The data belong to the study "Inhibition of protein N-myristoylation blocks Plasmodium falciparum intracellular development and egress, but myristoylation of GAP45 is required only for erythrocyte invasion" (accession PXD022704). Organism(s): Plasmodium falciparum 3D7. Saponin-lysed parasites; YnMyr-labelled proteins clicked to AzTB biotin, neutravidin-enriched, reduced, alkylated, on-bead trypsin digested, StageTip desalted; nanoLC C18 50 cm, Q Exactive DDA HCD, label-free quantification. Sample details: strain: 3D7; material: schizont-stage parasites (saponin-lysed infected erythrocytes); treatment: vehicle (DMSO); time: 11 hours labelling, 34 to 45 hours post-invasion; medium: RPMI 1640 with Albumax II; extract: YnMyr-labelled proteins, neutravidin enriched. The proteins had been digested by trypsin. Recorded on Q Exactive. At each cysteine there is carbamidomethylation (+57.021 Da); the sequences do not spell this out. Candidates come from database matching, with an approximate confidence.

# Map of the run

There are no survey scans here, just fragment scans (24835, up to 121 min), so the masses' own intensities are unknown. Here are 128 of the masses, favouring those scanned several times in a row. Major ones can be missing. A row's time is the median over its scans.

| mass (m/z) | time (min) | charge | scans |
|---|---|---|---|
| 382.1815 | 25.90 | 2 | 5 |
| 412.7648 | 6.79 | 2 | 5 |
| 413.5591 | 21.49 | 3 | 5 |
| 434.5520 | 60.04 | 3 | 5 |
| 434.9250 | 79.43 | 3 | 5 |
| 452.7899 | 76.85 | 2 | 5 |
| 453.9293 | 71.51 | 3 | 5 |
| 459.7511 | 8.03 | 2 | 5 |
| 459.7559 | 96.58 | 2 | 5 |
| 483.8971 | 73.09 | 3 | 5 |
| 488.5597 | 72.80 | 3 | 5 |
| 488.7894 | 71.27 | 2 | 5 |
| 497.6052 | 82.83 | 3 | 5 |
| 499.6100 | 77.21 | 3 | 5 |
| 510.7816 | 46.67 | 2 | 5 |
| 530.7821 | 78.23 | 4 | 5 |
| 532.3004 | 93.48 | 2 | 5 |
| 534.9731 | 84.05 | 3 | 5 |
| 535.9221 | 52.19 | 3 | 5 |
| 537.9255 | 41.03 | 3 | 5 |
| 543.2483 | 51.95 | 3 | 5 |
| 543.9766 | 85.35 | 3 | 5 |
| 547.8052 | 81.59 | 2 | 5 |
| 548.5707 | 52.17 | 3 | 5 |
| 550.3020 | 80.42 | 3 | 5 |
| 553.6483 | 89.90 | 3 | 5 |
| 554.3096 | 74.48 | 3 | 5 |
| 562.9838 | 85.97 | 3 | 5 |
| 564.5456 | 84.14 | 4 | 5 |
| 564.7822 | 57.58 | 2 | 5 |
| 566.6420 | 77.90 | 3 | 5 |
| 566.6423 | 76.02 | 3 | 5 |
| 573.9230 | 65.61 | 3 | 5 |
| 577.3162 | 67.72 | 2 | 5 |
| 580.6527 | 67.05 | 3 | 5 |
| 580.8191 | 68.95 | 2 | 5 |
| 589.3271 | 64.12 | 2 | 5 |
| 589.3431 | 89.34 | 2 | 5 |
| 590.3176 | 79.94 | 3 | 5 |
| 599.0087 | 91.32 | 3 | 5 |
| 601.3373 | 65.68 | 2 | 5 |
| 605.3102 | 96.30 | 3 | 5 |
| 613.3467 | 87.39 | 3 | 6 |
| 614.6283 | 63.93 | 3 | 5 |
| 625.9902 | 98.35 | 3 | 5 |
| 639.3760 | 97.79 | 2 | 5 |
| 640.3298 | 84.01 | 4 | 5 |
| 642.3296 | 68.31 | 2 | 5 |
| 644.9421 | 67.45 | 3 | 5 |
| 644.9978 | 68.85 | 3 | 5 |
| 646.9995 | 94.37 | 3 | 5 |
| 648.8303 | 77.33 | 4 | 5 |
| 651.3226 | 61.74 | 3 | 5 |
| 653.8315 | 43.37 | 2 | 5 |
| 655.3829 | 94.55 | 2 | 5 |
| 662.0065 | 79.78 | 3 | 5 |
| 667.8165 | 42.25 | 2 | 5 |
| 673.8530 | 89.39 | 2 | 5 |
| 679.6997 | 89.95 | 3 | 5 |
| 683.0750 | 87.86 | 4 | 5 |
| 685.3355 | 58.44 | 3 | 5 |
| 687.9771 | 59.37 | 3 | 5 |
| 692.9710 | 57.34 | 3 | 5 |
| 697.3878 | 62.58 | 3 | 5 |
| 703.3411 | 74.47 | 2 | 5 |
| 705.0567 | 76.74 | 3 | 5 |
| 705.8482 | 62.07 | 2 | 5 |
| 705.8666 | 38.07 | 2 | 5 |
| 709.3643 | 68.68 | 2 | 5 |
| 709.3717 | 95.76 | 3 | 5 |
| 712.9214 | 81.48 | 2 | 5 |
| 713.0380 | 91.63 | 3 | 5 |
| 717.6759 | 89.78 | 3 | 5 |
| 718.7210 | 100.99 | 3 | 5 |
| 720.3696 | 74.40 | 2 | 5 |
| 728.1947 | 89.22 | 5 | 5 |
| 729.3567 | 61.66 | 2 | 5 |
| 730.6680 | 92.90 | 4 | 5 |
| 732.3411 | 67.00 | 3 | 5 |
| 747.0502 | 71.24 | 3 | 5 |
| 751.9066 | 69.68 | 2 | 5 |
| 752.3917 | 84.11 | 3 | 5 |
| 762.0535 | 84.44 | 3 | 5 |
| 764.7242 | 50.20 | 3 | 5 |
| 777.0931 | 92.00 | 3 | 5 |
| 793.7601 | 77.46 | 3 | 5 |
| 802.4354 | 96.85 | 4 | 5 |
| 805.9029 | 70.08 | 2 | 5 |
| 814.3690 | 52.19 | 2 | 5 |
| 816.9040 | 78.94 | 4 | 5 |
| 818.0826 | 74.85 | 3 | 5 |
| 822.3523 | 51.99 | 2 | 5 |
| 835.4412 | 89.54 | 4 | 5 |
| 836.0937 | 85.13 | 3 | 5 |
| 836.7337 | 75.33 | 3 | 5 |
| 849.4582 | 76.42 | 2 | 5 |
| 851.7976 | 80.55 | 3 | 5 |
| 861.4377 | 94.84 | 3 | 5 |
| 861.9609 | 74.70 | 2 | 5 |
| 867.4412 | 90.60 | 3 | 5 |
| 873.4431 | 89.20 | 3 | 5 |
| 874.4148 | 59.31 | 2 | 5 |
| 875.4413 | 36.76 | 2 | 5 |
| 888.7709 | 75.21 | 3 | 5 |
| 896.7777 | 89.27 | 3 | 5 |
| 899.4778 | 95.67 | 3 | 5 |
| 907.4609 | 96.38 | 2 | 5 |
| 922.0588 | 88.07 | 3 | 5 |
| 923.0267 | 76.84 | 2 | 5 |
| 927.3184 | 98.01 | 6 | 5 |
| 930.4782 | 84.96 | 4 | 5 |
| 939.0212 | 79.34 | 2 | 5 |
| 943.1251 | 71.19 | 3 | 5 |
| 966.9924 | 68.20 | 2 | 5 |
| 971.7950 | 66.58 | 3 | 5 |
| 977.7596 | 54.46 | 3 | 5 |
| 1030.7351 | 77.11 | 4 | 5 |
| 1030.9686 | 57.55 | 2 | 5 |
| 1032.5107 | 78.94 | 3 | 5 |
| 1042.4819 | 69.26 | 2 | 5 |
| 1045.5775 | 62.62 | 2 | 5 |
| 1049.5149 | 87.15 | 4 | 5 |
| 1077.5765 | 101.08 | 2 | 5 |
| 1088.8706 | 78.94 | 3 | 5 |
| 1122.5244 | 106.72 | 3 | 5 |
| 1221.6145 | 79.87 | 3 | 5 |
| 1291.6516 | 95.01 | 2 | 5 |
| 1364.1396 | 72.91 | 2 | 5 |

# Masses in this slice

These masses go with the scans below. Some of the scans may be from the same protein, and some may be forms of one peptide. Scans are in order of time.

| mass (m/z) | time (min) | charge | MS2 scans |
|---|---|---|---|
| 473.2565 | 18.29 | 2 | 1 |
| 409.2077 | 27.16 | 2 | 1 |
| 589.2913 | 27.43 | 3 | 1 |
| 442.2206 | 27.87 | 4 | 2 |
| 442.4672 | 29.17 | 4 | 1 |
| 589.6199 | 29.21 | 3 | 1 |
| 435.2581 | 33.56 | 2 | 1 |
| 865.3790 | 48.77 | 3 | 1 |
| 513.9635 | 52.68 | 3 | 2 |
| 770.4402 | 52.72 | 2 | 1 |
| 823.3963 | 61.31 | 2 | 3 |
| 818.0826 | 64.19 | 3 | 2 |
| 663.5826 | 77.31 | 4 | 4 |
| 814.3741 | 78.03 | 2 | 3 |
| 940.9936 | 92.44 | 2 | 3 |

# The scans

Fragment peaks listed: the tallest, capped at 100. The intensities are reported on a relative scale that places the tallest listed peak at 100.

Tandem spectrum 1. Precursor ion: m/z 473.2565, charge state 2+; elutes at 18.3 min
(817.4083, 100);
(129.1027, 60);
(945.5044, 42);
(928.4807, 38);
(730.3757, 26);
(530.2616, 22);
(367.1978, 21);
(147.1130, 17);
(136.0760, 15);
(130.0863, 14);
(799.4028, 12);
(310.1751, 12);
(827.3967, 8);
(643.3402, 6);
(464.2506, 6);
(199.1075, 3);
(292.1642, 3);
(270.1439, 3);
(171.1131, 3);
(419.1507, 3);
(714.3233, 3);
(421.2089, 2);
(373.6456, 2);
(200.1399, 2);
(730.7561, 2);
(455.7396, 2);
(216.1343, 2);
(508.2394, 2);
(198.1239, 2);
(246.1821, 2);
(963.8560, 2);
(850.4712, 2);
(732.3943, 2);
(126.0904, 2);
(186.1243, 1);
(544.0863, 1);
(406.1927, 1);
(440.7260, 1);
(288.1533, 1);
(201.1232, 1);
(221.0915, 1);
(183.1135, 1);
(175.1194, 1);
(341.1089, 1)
Labelled peaks:
  147.11 y1 +K
  310.18 y2 +Y
  367.20 y3 +G
  530.26 y4 +Y
  643.34 y5 +L
  730.38 y6 +S
  817.41 y7 +S
  216.13 b2 +KS
  799.40 b7
  129.10 y1-H2O
  130.09 y1-NH3
  292.16 y2-H2O
  198.12 b2-H2O
  199.11 b2-NH3
  464.25 parent-H2O²⁺
  945.50 parent
  183.11 internal SL-H2O
  201.12 internal SL
  221.09 internal YG
  270.14 internal SSL-H2O
  288.15 internal SSL
  421.21 internal SLYG
  136.08 immonium Y
Call: KSSLYGYK
Certainty: confident
Competing matches: -

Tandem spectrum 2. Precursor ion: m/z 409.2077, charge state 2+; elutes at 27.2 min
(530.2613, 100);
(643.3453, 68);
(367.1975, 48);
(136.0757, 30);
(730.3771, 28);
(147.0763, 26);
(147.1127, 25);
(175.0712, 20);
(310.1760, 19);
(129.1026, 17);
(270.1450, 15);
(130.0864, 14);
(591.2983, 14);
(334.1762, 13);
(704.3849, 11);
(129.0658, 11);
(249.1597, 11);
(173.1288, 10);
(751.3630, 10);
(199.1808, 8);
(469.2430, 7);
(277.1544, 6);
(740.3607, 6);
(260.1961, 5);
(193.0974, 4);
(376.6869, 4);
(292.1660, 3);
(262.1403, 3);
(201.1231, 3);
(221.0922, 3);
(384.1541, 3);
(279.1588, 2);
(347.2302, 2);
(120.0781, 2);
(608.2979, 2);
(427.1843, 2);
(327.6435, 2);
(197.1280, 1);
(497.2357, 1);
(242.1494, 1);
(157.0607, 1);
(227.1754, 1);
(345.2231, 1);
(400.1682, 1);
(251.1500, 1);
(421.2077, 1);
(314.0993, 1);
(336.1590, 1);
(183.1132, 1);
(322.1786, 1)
Relative to scan 1, the neutral mass is about 128.10 Da lighter. The peaks in common include scan 1's y1, y2, y3, y4, y5 and y6.
Labelled peaks:
  147.11 y1 +K
  310.18 y2 +Y
  367.20 y3 +G
  530.26 y4 +Y
  643.35 y5 +L
  322.18 y5²⁺
  730.38 y6 +S
  175.07 b2 +SS
  129.10 y1-H2O
  130.09 y1-NH3
  292.17 y2-H2O
  157.06 b2-H2O
  270.15 b3-H2O
  147.08 a2
  173.13 internal SL-CO
  183.11 internal SL-H2O
  193.10 internal YG-CO
  201.12 internal SL
  221.09 internal YG
  249.16 internal LY-CO
  277.15 internal LY
  334.18 internal LYG
  384.15 internal YGY
  421.21 internal SLYG
  497.24 internal LYGY
  136.08 immonium Y
Call: SSLYGYK
Certainty: confident
Competing matches: -

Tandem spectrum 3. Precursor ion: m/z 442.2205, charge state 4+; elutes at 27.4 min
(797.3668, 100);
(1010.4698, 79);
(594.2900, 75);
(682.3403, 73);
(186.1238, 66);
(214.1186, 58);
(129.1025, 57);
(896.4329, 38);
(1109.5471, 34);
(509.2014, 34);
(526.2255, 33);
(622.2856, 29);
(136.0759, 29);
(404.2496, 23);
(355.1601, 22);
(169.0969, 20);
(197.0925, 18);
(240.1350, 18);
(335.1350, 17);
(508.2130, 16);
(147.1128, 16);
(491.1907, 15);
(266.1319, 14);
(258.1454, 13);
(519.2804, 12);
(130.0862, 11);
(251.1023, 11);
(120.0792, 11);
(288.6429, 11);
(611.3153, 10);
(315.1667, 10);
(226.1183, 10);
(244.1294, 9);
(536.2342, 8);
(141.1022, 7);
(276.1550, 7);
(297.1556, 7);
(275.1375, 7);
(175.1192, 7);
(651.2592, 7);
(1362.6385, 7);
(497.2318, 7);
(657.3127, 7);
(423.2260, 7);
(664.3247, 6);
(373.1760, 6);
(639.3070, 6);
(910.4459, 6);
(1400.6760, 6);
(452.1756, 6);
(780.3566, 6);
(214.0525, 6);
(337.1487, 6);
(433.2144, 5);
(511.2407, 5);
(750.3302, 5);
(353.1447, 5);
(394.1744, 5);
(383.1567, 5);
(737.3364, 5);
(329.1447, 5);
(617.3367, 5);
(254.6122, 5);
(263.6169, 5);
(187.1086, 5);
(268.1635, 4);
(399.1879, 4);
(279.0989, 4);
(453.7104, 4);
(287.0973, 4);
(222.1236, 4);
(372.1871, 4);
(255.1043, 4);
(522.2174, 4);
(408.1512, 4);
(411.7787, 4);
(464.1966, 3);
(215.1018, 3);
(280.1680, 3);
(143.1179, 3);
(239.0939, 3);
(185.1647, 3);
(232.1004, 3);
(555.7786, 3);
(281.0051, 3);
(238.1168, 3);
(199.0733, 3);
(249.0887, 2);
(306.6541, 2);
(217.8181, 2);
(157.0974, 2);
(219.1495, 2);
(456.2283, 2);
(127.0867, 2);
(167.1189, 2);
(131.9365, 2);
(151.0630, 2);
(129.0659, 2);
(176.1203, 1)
Labelled peaks:
  147.11 y1 +K
  276.16 y2 +E
  404.25 y3 +K
  519.28 y4 +D
  682.34 y5 +Y
  797.37 y6 +D
  399.19 y6²⁺
  896.43 y7 +V
  1010.47 y8 +N
  1109.55 y9 +V
  258.15 b2 +EK
  373.18 b3 +D
  657.31 b6 +NGL
  129.10 y1-H2O
  130.09 y1-NH3
  664.32 y5-H2O
  497.23 y8-NH3²⁺
  240.14 b2-H2O
  355.16 b3-H2O
  526.23 b5-H2O
  263.62 b5-H2O²⁺
  639.31 b6-H2O
  737.34 b13-NH3²⁺
  186.12 internal VN-CO
  187.11 internal VD-CO
  214.12 internal VN
  215.10 internal VD
  244.13 internal KD
  251.10 internal DY-CO
  279.10 internal DY
  287.10 internal DNG
  329.14 internal NVD
  522.22 internal DYDK
  536.23 internal YDKE
  136.08 immonium Y
Call: EKDNGLVNVDYDKEK
Certainty: confident
Competing matches: -

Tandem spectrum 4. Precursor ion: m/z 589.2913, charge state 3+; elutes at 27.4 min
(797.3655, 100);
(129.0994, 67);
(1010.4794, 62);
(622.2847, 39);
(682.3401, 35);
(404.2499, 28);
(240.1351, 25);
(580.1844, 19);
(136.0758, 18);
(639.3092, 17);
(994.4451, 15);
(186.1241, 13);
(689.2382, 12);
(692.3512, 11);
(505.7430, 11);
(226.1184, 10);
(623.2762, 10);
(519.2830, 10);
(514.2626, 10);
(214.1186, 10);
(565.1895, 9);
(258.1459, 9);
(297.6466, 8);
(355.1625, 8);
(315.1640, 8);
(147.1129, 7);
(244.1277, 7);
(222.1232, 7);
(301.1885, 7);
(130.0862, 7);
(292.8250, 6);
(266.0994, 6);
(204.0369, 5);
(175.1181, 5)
Same neutral mass as scan 3, at another charge and at about the same time. The peaks in common include that scan's b2, y1, y3, y4, y5, y6 and y8.
Labelled peaks:
  147.11 y1 +K
  404.25 y3 +KE
  519.28 y4 +D
  682.34 y5 +Y
  797.37 y6 +D
  1010.48 y8 +NV
  505.74 y8²⁺
  258.15 b2 +EK
  130.09 y1-NH3
  240.14 b2-H2O
  355.16 b3-H2O
  639.31 b6-H2O
  186.12 internal VN-CO
  214.12 internal VN
  244.13 internal KD
  136.08 immonium Y
Call: EKDNGLVNVDYDKEK
Certainty: confident
Competing matches: -

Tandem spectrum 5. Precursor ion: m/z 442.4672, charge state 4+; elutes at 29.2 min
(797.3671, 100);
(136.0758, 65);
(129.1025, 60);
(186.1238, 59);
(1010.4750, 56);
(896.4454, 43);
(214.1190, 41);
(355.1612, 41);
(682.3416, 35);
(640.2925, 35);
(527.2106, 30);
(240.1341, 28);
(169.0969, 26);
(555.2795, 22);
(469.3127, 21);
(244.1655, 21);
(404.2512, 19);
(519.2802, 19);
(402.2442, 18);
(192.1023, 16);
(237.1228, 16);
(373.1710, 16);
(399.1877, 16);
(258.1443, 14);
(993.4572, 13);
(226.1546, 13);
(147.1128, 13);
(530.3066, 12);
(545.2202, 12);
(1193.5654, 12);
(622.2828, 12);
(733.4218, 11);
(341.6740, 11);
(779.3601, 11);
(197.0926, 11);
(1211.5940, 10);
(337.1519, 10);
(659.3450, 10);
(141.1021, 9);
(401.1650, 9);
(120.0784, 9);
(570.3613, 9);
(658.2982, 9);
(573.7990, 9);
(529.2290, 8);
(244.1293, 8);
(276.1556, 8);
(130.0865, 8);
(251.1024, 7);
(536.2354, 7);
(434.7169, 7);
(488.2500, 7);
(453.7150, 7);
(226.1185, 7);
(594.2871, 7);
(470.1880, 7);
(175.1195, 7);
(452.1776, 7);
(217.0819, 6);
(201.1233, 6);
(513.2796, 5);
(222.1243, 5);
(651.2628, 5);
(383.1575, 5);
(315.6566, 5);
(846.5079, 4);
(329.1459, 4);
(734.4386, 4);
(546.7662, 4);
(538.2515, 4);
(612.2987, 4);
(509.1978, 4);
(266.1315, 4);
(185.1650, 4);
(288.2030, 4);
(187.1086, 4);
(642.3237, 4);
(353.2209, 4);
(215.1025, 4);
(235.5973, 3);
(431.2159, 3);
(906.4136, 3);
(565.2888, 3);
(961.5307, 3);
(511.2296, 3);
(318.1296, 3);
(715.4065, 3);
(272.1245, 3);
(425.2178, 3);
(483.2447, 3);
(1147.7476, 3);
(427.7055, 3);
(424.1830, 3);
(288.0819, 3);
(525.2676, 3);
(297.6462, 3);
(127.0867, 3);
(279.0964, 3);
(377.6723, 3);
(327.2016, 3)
Relative to scan 3, this peptide measures about 0.99 Da heavier. Shared peaks include scan 3's y2, y3, y4, y5, y6, y6²⁺, y7 and y8. Moved by the same mass: scan 3's b6 to 658.30.
Labelled peaks:
  147.11 y1 +K
  276.16 y2 +E
  404.25 y3 +K
  519.28 y4 +D
  682.34 y5 +Y
  341.67 y5²⁺
  797.37 y6 +D
  399.19 y6²⁺
  896.45 y7 +V
  1010.48 y8 +N
  555.28 y9²⁺ +V
  258.14 b2 +EK
  373.17 b3 +D
  545.22 b5 +N[+0.9840]G
  658.30 b6 +L
  129.10 y1-H2O
  130.09 y1-NH3
  779.36 y6-H2O
  993.46 y8-NH3
  546.77 y9-NH3²⁺
  240.13 b2-H2O
  355.16 b3-H2O
  470.19 b4-H2O
  235.60 b4-H2O²⁺
  527.21 b5-H2O
  640.29 b6-H2O
  186.12 internal VN-CO
  187.11 internal VD-CO
  214.12 internal VN
  215.10 internal VD
  244.13 internal KD
  251.10 internal DY-CO
  279.10 internal DY
  288.08 internal DN[+0.9840]G
  327.20 internal LVN
  329.15 internal NVD
  401.17 internal DN[+0.9840]GL
  536.24 internal YDKE
  136.08 immonium Y
Call: EKDN[+0.9840]GLVNVDYDKEK
Certainty: probable
Competing matches: -

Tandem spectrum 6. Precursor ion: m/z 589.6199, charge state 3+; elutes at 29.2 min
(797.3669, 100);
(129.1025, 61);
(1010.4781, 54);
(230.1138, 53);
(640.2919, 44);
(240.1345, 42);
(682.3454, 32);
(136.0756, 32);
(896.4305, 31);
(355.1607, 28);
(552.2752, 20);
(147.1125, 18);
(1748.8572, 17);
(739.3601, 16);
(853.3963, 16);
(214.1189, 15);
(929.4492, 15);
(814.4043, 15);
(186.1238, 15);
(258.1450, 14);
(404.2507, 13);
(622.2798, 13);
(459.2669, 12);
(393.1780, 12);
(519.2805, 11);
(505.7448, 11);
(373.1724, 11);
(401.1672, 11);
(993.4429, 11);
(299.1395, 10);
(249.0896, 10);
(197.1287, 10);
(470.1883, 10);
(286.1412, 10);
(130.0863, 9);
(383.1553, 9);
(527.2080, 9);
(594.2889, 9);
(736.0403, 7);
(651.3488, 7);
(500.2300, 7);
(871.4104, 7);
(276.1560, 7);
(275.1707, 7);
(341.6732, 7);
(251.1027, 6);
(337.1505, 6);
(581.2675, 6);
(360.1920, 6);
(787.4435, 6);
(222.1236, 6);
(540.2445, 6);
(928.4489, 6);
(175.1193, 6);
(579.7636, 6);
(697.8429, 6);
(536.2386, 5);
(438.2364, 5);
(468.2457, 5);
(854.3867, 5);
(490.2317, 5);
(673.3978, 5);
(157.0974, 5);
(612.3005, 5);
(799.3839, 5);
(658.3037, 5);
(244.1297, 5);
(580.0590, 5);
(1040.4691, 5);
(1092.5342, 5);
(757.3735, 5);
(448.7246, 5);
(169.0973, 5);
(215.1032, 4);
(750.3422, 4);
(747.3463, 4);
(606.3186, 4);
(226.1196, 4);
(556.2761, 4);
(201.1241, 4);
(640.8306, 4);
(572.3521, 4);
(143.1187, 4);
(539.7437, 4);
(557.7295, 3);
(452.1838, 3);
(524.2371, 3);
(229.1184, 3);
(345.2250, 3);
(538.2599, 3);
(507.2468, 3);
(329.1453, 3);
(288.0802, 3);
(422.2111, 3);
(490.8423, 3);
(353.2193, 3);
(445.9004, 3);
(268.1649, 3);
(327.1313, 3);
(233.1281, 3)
The same neutral mass as scan 5, at another charge and at about the same time. Recurring here: scan 5's y2, y3, y4, y5, y5²⁺, y6, y7 and y8.
Labelled peaks:
  147.11 y1 +K
  276.16 y2 +E
  404.25 y3 +K
  519.28 y4 +D
  682.35 y5 +Y
  341.67 y5²⁺
  797.37 y6 +D
  896.43 y7 +V
  448.72 y7²⁺
  1010.48 y8 +N
  505.74 y8²⁺
  697.84 y12²⁺
  258.15 b2 +EK
  373.17 b3 +D
  658.30 b6 +N[+0.9840]GL
  757.37 b7 +V
  871.41 b8 +N
  129.10 y1-H2O
  130.09 y1-NH3
  993.44 y8-NH3
  240.13 b2-H2O
  355.16 b3-H2O
  470.19 b4-H2O
  527.21 b5-H2O
  640.29 b6-H2O
  739.36 b7-H2O
  853.40 b8-H2O
  854.39 b8-NH3
  186.12 internal VN-CO
  214.12 internal VN
  215.10 internal VD
  244.13 internal KD
  286.14 internal N[+0.9840]GL
  288.08 internal DN[+0.9840]G
  329.15 internal NVD
  401.17 internal DN[+0.9840]GL
  536.24 internal YDKE
  136.08 immonium Y
Call: EKDN[+0.9840]GLVNVDYDKEK
Certainty: probable
Competing matches: -

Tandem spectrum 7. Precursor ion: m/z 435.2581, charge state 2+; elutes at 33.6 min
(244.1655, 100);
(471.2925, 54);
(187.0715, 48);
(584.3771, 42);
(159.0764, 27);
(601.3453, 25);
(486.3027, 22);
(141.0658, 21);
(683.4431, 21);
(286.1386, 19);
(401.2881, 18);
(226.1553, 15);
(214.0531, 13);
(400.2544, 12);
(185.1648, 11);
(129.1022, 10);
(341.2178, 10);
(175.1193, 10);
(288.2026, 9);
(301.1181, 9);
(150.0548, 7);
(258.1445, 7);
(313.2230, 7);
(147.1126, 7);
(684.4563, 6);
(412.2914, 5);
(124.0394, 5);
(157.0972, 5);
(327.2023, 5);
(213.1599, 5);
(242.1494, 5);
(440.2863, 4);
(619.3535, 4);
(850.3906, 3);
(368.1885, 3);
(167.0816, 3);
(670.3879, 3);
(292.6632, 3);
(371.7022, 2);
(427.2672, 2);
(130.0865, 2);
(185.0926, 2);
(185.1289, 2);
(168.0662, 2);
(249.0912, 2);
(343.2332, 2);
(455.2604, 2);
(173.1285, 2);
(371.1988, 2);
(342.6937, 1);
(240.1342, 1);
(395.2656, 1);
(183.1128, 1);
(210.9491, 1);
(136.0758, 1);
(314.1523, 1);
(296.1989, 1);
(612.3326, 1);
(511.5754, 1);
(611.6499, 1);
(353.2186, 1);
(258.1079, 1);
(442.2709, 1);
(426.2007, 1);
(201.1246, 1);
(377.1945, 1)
Labelled peaks:
  147.11 y1 +K
  244.17 y2 +P
  343.23 y3 +V
  400.25 y4 +G
  471.29 y5 +A
  584.38 y6 +L
  683.44 y7 +V
  187.07 b2 +GE
  286.14 b3 +V
  129.10 y1-H2O
  130.09 y1-NH3
  226.16 y2-H2O
  159.08 a2
  258.14 a3
  157.10 internal GV
  185.13 internal LA
  185.16 internal VL-CO
  213.16 internal VL
  242.15 internal LAG
  341.22 internal VLAG
Call: GEVLAGVPK
Certainty: confident
Competing matches: -

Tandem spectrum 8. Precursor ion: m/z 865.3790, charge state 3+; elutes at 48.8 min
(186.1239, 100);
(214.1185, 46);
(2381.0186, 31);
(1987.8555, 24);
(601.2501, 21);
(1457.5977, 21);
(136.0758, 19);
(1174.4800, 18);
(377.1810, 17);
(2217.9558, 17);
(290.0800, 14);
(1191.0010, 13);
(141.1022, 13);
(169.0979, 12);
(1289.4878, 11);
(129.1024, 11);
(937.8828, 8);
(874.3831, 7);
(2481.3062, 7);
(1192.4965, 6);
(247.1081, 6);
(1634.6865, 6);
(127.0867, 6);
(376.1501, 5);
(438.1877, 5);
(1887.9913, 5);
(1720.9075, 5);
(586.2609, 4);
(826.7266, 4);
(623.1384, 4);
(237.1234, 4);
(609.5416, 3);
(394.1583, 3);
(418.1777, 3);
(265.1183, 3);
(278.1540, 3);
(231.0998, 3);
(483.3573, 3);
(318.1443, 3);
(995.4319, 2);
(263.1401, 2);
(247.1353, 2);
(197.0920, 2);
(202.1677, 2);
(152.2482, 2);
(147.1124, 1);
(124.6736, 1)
Labelled peaks:
  147.11 y1 +K
  278.15 y2 +M
  438.19 y3 +C
  601.25 y4 +Y
  874.38 y7 +SSV
  1174.48 y10 +GNE
  1457.60 y13 +PAN[+0.9840]
  937.88 y16²⁺ +CEK
  1987.86 y17 +I
  2217.96 y19 +TE
  2381.02 y20 +Y
  1191.00 y20²⁺
  214.12 b2 +NV
  377.18 b3 +Y
  129.10 y1-H2O
  197.09 b2-NH3
  186.12 a2
  141.10 internal PA-CO
  169.10 internal PA
  231.10 internal TE
  237.12 internal YT-CO
  247.11 internal YT-H2O
  263.14 internal VY
  265.12 internal YT
  290.08 internal CE
  376.15 internal YTE-H2O
  394.16 internal YTE
  418.18 internal CEK
  136.08 immonium Y
Call: NVYTEICEKPAN[+0.9840]GNESSVYCMK
Certainty: probable
Competing matches: -

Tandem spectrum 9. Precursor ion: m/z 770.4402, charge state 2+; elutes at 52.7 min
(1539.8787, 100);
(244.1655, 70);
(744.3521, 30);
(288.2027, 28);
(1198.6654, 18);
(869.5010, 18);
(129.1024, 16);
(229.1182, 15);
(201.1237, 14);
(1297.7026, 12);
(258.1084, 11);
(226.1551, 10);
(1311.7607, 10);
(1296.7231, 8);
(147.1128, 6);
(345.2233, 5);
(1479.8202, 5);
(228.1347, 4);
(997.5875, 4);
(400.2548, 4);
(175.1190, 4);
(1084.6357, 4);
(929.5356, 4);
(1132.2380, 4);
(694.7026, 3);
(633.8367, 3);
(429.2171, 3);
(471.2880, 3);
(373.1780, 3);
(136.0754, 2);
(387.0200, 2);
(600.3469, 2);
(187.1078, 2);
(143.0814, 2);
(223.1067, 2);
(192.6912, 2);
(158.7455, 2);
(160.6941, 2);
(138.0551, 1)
Relative to scan 7, the neutral mass is about 670.36 Da heavier. The peaks in common include that scan's y1, y2, y4 and y5.
Labelled peaks:
  147.11 y1 +K
  244.17 y2 +P
  400.25 y4 +GV
  471.29 y5 +A
  869.50 y9
  997.59 y10 +K
  1084.64 y11 +S
  1198.67 y12 +N
  1311.76 y13 +L
  229.12 b2 +DL
  429.22 b8²⁺
  1296.72 b13
  129.10 y1-H2O
  226.16 y2-H2O
  201.12 a2
  1539.88 parent
  228.13 internal LN
Call: DLLNSKGEVLAGVPK
Certainty: confident
Competing matches: -

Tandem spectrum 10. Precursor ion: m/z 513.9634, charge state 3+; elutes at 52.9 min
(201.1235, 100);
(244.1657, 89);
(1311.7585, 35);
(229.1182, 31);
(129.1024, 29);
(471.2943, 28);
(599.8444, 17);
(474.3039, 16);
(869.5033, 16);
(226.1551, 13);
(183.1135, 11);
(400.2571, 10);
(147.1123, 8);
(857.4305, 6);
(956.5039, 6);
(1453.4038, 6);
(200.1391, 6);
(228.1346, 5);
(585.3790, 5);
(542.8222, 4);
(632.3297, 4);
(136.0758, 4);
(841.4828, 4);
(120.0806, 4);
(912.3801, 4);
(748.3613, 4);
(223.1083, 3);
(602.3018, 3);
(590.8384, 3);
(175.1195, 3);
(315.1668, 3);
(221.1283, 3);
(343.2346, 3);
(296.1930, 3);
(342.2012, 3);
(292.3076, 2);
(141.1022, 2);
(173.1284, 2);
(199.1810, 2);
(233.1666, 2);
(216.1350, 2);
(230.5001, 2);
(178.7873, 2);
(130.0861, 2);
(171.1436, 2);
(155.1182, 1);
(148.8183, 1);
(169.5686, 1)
Same neutral mass as scan 9, at another charge and at about the same time. Recurring here: that scan's b2, y1, y2, y4, y5, y9 and y13.
Labelled peaks:
  147.11 y1 +K
  244.17 y2 +P
  343.23 y3 +V
  400.26 y4 +G
  471.29 y5 +A
  869.50 y9
  542.82 y11²⁺ +SK
  599.84 y12²⁺ +N
  1311.76 y13 +L
  229.12 b2 +DL
  342.20 b3 +L
  857.43 b8
  956.50 b9 +V
  129.10 y1-H2O
  130.09 y1-NH3
  226.16 y2-H2O
  590.84 y12-H2O²⁺
  201.12 a2
  200.14 internal LN-CO
  216.14 internal SK
  228.13 internal LN
  315.17 internal LNS
Call: DLLNSKGEVLAGVPK
Certainty: confident
Competing matches: -

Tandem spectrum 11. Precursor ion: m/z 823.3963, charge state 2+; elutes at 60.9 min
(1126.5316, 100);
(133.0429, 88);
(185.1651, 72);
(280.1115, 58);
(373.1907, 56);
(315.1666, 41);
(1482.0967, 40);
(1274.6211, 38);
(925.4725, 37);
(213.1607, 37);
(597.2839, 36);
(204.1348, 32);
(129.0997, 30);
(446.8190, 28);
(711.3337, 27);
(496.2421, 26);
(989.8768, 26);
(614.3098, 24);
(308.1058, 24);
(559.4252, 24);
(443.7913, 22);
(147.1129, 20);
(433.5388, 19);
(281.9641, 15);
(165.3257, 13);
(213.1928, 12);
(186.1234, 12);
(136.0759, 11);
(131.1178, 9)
Labelled peaks:
  147.11 y1 +K
  204.13 y2 +G
  496.24 y4 +YE
  597.28 y5 +T
  711.33 y6 +N
  925.47 y8 +TL
  1126.53 y10 +SN
  213.16 b2 +VL
  373.19 b3 +C
  186.12 y2-H2O
  315.17 y3-H2O
  185.17 a2
  280.11 internal CF-CO
  308.11 internal CF
  133.04 immonium C(cam)
  136.08 immonium Y
Call: VLCFSNTLNTYEGK
Certainty: confident
Competing matches: -

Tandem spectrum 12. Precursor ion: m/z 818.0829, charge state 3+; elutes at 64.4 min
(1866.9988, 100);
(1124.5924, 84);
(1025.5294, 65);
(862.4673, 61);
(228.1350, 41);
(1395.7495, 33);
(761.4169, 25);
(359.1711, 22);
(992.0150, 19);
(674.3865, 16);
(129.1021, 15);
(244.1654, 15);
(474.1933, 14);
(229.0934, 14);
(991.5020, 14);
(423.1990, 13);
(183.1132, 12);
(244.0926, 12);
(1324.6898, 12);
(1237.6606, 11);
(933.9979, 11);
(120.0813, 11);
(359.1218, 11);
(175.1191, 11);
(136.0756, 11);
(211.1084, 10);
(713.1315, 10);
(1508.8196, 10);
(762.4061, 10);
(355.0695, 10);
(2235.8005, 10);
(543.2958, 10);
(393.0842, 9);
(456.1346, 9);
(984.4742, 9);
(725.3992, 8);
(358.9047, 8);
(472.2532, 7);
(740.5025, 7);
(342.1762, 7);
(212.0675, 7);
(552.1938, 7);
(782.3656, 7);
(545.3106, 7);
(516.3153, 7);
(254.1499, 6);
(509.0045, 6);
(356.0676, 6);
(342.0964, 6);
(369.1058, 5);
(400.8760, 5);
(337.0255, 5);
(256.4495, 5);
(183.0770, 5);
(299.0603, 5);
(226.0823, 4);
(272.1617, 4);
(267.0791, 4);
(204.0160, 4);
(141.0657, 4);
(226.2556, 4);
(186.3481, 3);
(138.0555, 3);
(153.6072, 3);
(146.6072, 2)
Labelled peaks:
  244.17 y2 +PK
  516.32 y5 +SGK
  674.39 y7 +GT
  761.42 y8 +S
  862.47 y9 +T
  1025.53 y10 +Y
  1124.59 y11 +V
  1237.66 y12 +I
  1324.69 y13 +S
  1395.75 y14 +A
  1508.82 y15 +I
  1867.00 y18 +PNF
  934.00 y18²⁺
  991.50 y19²⁺ +D
  228.14 b2 +IN
  342.18 b3 +N
  129.10 y1-H2O
  211.11 b2-NH3
  226.08 internal NE-H2O
  229.09 internal NN
  244.09 internal NE
  254.15 internal IAS-H2O
  272.16 internal IAS
  359.12 internal NED
  359.17 internal PNF
  472.25 internal PNFI
  543.30 internal PNFIA
  120.08 immonium F
  136.08 immonium Y
Call: INNEDPNFIASIVYTSGTSGKPK
Certainty: confident
Competing matches: -

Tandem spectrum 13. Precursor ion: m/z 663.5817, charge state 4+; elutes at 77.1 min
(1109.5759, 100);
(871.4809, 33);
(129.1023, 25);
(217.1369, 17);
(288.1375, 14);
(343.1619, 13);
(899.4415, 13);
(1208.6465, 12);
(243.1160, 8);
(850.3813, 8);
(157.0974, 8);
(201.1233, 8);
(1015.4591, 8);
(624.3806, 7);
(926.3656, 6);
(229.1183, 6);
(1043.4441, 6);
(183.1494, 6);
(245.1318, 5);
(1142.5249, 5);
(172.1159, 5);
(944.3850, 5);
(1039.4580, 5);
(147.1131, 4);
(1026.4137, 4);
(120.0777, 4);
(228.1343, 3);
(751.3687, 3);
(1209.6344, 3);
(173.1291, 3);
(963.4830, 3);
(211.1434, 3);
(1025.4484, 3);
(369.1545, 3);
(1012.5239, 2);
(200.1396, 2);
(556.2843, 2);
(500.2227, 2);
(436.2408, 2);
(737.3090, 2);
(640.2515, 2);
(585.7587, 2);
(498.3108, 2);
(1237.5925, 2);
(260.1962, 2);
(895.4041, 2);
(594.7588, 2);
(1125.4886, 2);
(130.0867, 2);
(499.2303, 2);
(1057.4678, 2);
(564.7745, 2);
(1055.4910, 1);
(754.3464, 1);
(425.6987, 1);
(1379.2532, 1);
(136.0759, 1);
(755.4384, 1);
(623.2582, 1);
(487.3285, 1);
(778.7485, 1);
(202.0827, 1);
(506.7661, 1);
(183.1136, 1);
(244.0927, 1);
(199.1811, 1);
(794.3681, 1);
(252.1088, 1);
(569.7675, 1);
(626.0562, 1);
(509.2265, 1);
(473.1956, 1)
Labelled peaks:
  147.11 y1 +K
  260.20 y2 +I
  487.33 y4 +NI
  624.38 y5 +H
  899.44 y7 +CD
  1012.52 y8 +L
  506.77 y8²⁺
  1109.58 y9 +P
  1208.65 y10 +V
  157.10 b2 +GV
  288.14 b3 +M
  130.09 y1-NH3
  129.10 a2
  173.13 internal LS-CO
  183.11 internal LS-H2O
  183.15 internal PL-CO
  200.14 internal NI-CO
  201.12 internal LS
  202.08 internal SN
  211.14 internal PL
  217.14 internal ML-CO
  228.13 internal NI
  244.09 internal NE
  245.13 internal ML
  252.11 internal HN
  500.22 internal FHNT
  623.26 internal PLCDH
  737.31 internal PLCDHN
Call: GVMLSNENFHNTVVPLCDHNIIK
Certainty: probable
Competing matches: -

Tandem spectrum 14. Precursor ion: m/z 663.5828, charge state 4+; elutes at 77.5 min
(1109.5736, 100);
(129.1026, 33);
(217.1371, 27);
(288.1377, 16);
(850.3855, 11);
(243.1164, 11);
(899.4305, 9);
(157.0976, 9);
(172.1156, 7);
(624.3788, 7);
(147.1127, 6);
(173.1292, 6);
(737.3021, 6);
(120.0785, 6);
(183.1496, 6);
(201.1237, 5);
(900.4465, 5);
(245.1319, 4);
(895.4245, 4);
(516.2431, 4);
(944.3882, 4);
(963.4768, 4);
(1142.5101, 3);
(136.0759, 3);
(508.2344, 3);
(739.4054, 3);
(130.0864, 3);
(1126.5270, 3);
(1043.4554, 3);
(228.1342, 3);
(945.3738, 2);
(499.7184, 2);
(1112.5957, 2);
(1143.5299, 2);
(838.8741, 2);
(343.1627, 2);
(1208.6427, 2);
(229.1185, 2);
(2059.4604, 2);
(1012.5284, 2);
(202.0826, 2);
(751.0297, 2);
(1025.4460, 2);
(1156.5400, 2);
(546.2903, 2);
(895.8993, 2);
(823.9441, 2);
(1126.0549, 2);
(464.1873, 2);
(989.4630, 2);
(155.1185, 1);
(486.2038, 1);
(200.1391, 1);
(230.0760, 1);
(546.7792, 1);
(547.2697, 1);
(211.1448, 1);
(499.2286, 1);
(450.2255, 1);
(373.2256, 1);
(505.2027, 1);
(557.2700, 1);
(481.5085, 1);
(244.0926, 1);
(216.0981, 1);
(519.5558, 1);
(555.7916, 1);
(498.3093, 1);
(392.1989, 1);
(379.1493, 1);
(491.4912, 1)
Same precursor as scan 13 and at about the same time. Recurring here: scan 13's b2, b3, y1, y5, y7, y8, y9 and y10.
Labelled peaks:
  147.11 y1 +K
  624.38 y5
  739.41 y6 +D
  899.43 y7 +C
  450.23 y7²⁺
  1012.53 y8 +L
  1109.57 y9 +P
  1208.64 y10 +V
  1126.05 y19²⁺
  751.03 y19³⁺
  157.10 b2 +GV
  288.14 b3 +M
  130.09 y1-NH3
  546.29 y9-H2O²⁺
  546.78 y9-NH3²⁺
  129.10 a2
  173.13 internal LS-CO
  183.15 internal PL-CO
  200.14 internal NI-CO
  201.12 internal LS
  202.08 internal SN
  211.14 internal PL
  216.10 internal NT
  217.14 internal ML-CO
  228.13 internal NI
  244.09 internal NE
  245.13 internal ML
  486.20 internal PLCD
  505.20 internal NENF
  737.30 internal PLCDHN
  120.08 immonium F
Call: GVMLSNENFHNTVVPLCDHNIIK
Certainty: probable
Competing matches: -

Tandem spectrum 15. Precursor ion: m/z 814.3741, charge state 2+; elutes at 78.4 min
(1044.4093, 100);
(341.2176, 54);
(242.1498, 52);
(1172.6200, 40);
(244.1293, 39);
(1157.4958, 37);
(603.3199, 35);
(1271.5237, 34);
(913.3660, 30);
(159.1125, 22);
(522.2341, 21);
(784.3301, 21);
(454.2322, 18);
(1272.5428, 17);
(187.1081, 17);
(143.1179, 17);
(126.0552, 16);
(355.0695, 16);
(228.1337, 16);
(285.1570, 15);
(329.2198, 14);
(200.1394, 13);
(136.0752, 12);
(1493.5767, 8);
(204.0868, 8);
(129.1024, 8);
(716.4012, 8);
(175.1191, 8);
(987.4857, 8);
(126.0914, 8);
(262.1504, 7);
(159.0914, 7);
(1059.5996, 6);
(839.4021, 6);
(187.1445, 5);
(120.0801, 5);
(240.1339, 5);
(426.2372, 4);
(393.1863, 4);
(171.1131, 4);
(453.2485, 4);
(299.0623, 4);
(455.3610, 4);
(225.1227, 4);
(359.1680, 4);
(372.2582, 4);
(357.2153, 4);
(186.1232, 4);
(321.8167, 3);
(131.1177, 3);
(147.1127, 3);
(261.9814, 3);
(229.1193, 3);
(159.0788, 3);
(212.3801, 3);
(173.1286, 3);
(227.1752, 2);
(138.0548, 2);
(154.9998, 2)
Labelled peaks:
  175.12 y1 +R
  262.15 y2 +S
  393.19 y3 +M
  522.23 y4 +E
  784.33 y6 +FD
  913.37 y7 +E
  1044.41 y8 +M
  1157.50 y9 +I
  1271.52 y10 +N
  187.11 b2 +SV
  244.13 b3 +G
  357.22 b4 +I
  453.25 b5-H2O
  454.23 b5-NH3
  159.11 a2
  329.22 a4
  143.12 internal GI-CO
  171.11 internal GI
  200.14 internal IN-CO
  228.13 internal IN
  285.16 internal GIN
  341.22 internal INI
  120.08 immonium F
Call: SVGINIMEFDEMSR
Certainty: confident
Competing matches: -

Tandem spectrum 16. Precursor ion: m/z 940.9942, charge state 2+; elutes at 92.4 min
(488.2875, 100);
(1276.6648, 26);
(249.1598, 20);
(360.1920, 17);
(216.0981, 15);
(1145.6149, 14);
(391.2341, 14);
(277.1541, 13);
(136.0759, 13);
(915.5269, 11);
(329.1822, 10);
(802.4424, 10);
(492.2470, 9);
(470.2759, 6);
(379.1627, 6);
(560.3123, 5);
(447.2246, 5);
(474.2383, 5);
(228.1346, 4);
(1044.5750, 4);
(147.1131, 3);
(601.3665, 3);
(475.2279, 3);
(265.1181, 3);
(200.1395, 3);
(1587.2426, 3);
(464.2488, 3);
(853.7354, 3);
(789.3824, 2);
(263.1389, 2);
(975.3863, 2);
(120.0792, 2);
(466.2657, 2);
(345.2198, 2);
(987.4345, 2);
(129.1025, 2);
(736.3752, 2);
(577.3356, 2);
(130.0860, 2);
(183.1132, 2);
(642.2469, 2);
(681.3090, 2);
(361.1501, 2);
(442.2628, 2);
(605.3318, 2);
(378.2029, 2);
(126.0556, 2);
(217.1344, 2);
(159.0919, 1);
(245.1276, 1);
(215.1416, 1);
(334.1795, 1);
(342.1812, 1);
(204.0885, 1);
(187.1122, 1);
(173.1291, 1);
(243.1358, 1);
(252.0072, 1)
Labelled peaks:
  147.11 y1 +K
  391.23 y3 +PF
  488.29 y4 +P
  601.37 y5 +L
  802.44 y7 +SN
  915.53 y8 +I
  1044.58 y9 +E
  1145.61 y10 +T
  1276.66 y11 +M
  277.15 b2 +IY
  378.20 b3 +T
  492.25 b4 +N
  605.33 b5 +I
  736.38 b6 +M
  129.10 y1-H2O
  130.09 y1-NH3
  470.28 y4-H2O
  360.19 b3-H2O
  474.24 b4-H2O
  249.16 a2
  464.25 a4
  577.34 a5
  200.14 internal NI-CO
  215.14 internal EI-CO
  216.10 internal TN
  217.13 internal PF-CO
  228.13 internal NI
  243.14 internal EI
  245.13 internal PF
  265.12 internal YT
  329.18 internal TNI
  342.18 internal PPF
  361.15 internal YTN-H2O
  379.16 internal YTN
  120.08 immonium F
  136.08 immonium Y
Call: IYTNIMTEISNLPPFK
Certainty: confident
Competing matches: -

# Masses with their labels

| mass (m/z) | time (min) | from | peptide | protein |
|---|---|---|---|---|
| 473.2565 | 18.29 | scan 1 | KSSLYGYK | Acyl-CoA synthetase (Q8I6Z1) |
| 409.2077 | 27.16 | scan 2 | SSLYGYK | Acyl-CoA synthetase (Q8I6Z1) |
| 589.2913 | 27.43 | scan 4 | EKDNGLVNVDYDKEK | Acyl-CoA synthetase (Q8I6Z1) |
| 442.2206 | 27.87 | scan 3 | EKDNGLVNVDYDKEK | Acyl-CoA synthetase (Q8I6Z1) |
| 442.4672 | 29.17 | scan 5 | EKDN[+0.9840]GLVNVDYDKEK | Acyl-CoA synthetase (Q8I6Z1) |
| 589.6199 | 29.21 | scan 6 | EKDN[+0.9840]GLVNVDYDKEK | Acyl-CoA synthetase (Q8I6Z1) |
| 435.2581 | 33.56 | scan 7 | GEVLAGVPK | Acyl-CoA synthetase (Q8I6Z1) |
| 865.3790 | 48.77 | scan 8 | NVYTEICEKPAN[+0.9840]GNESSVYCMK | Acyl-CoA synthetase (Q8I6Z1) |
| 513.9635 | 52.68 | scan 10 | DLLNSKGEVLAGVPK | Acyl-CoA synthetase (Q8I6Z1) |
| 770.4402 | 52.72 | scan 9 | DLLNSKGEVLAGVPK | Acyl-CoA synthetase (Q8I6Z1) |
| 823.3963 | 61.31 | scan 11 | VLCFSNTLNTYEGK | Acyl-CoA synthetase (Q8I6Z1) |
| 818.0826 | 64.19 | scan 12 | INNEDPNFIASIVYTSGTSGKPK | Acyl-CoA synthetase (Q8I6Z1) |
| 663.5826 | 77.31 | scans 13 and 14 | GVMLSNENFHNTVVPLCDHNIIK | Acyl-CoA synthetase (Q8I6Z1) |
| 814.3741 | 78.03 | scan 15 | SVGINIMEFDEMSR | Acyl-CoA synthetase (Q8I6Z1) |
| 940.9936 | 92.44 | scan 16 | IYTNIMTEISNLPPFK | Acyl-CoA synthetase (Q8I6Z1) |

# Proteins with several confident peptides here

- Scans 1, 2, 3, 4, 5, 6, 7, 8, 9, 10, 11, 12, 13, 14, 15 and 16: 11 peptides of Acyl-CoA synthetase (PF3D7_0731600, Q8I6Z1). These scans cover residues 29-50, 55-62, 102-115, 234-248, 261-274, 282-327, 372-386 and 391-406 of its 811 residues.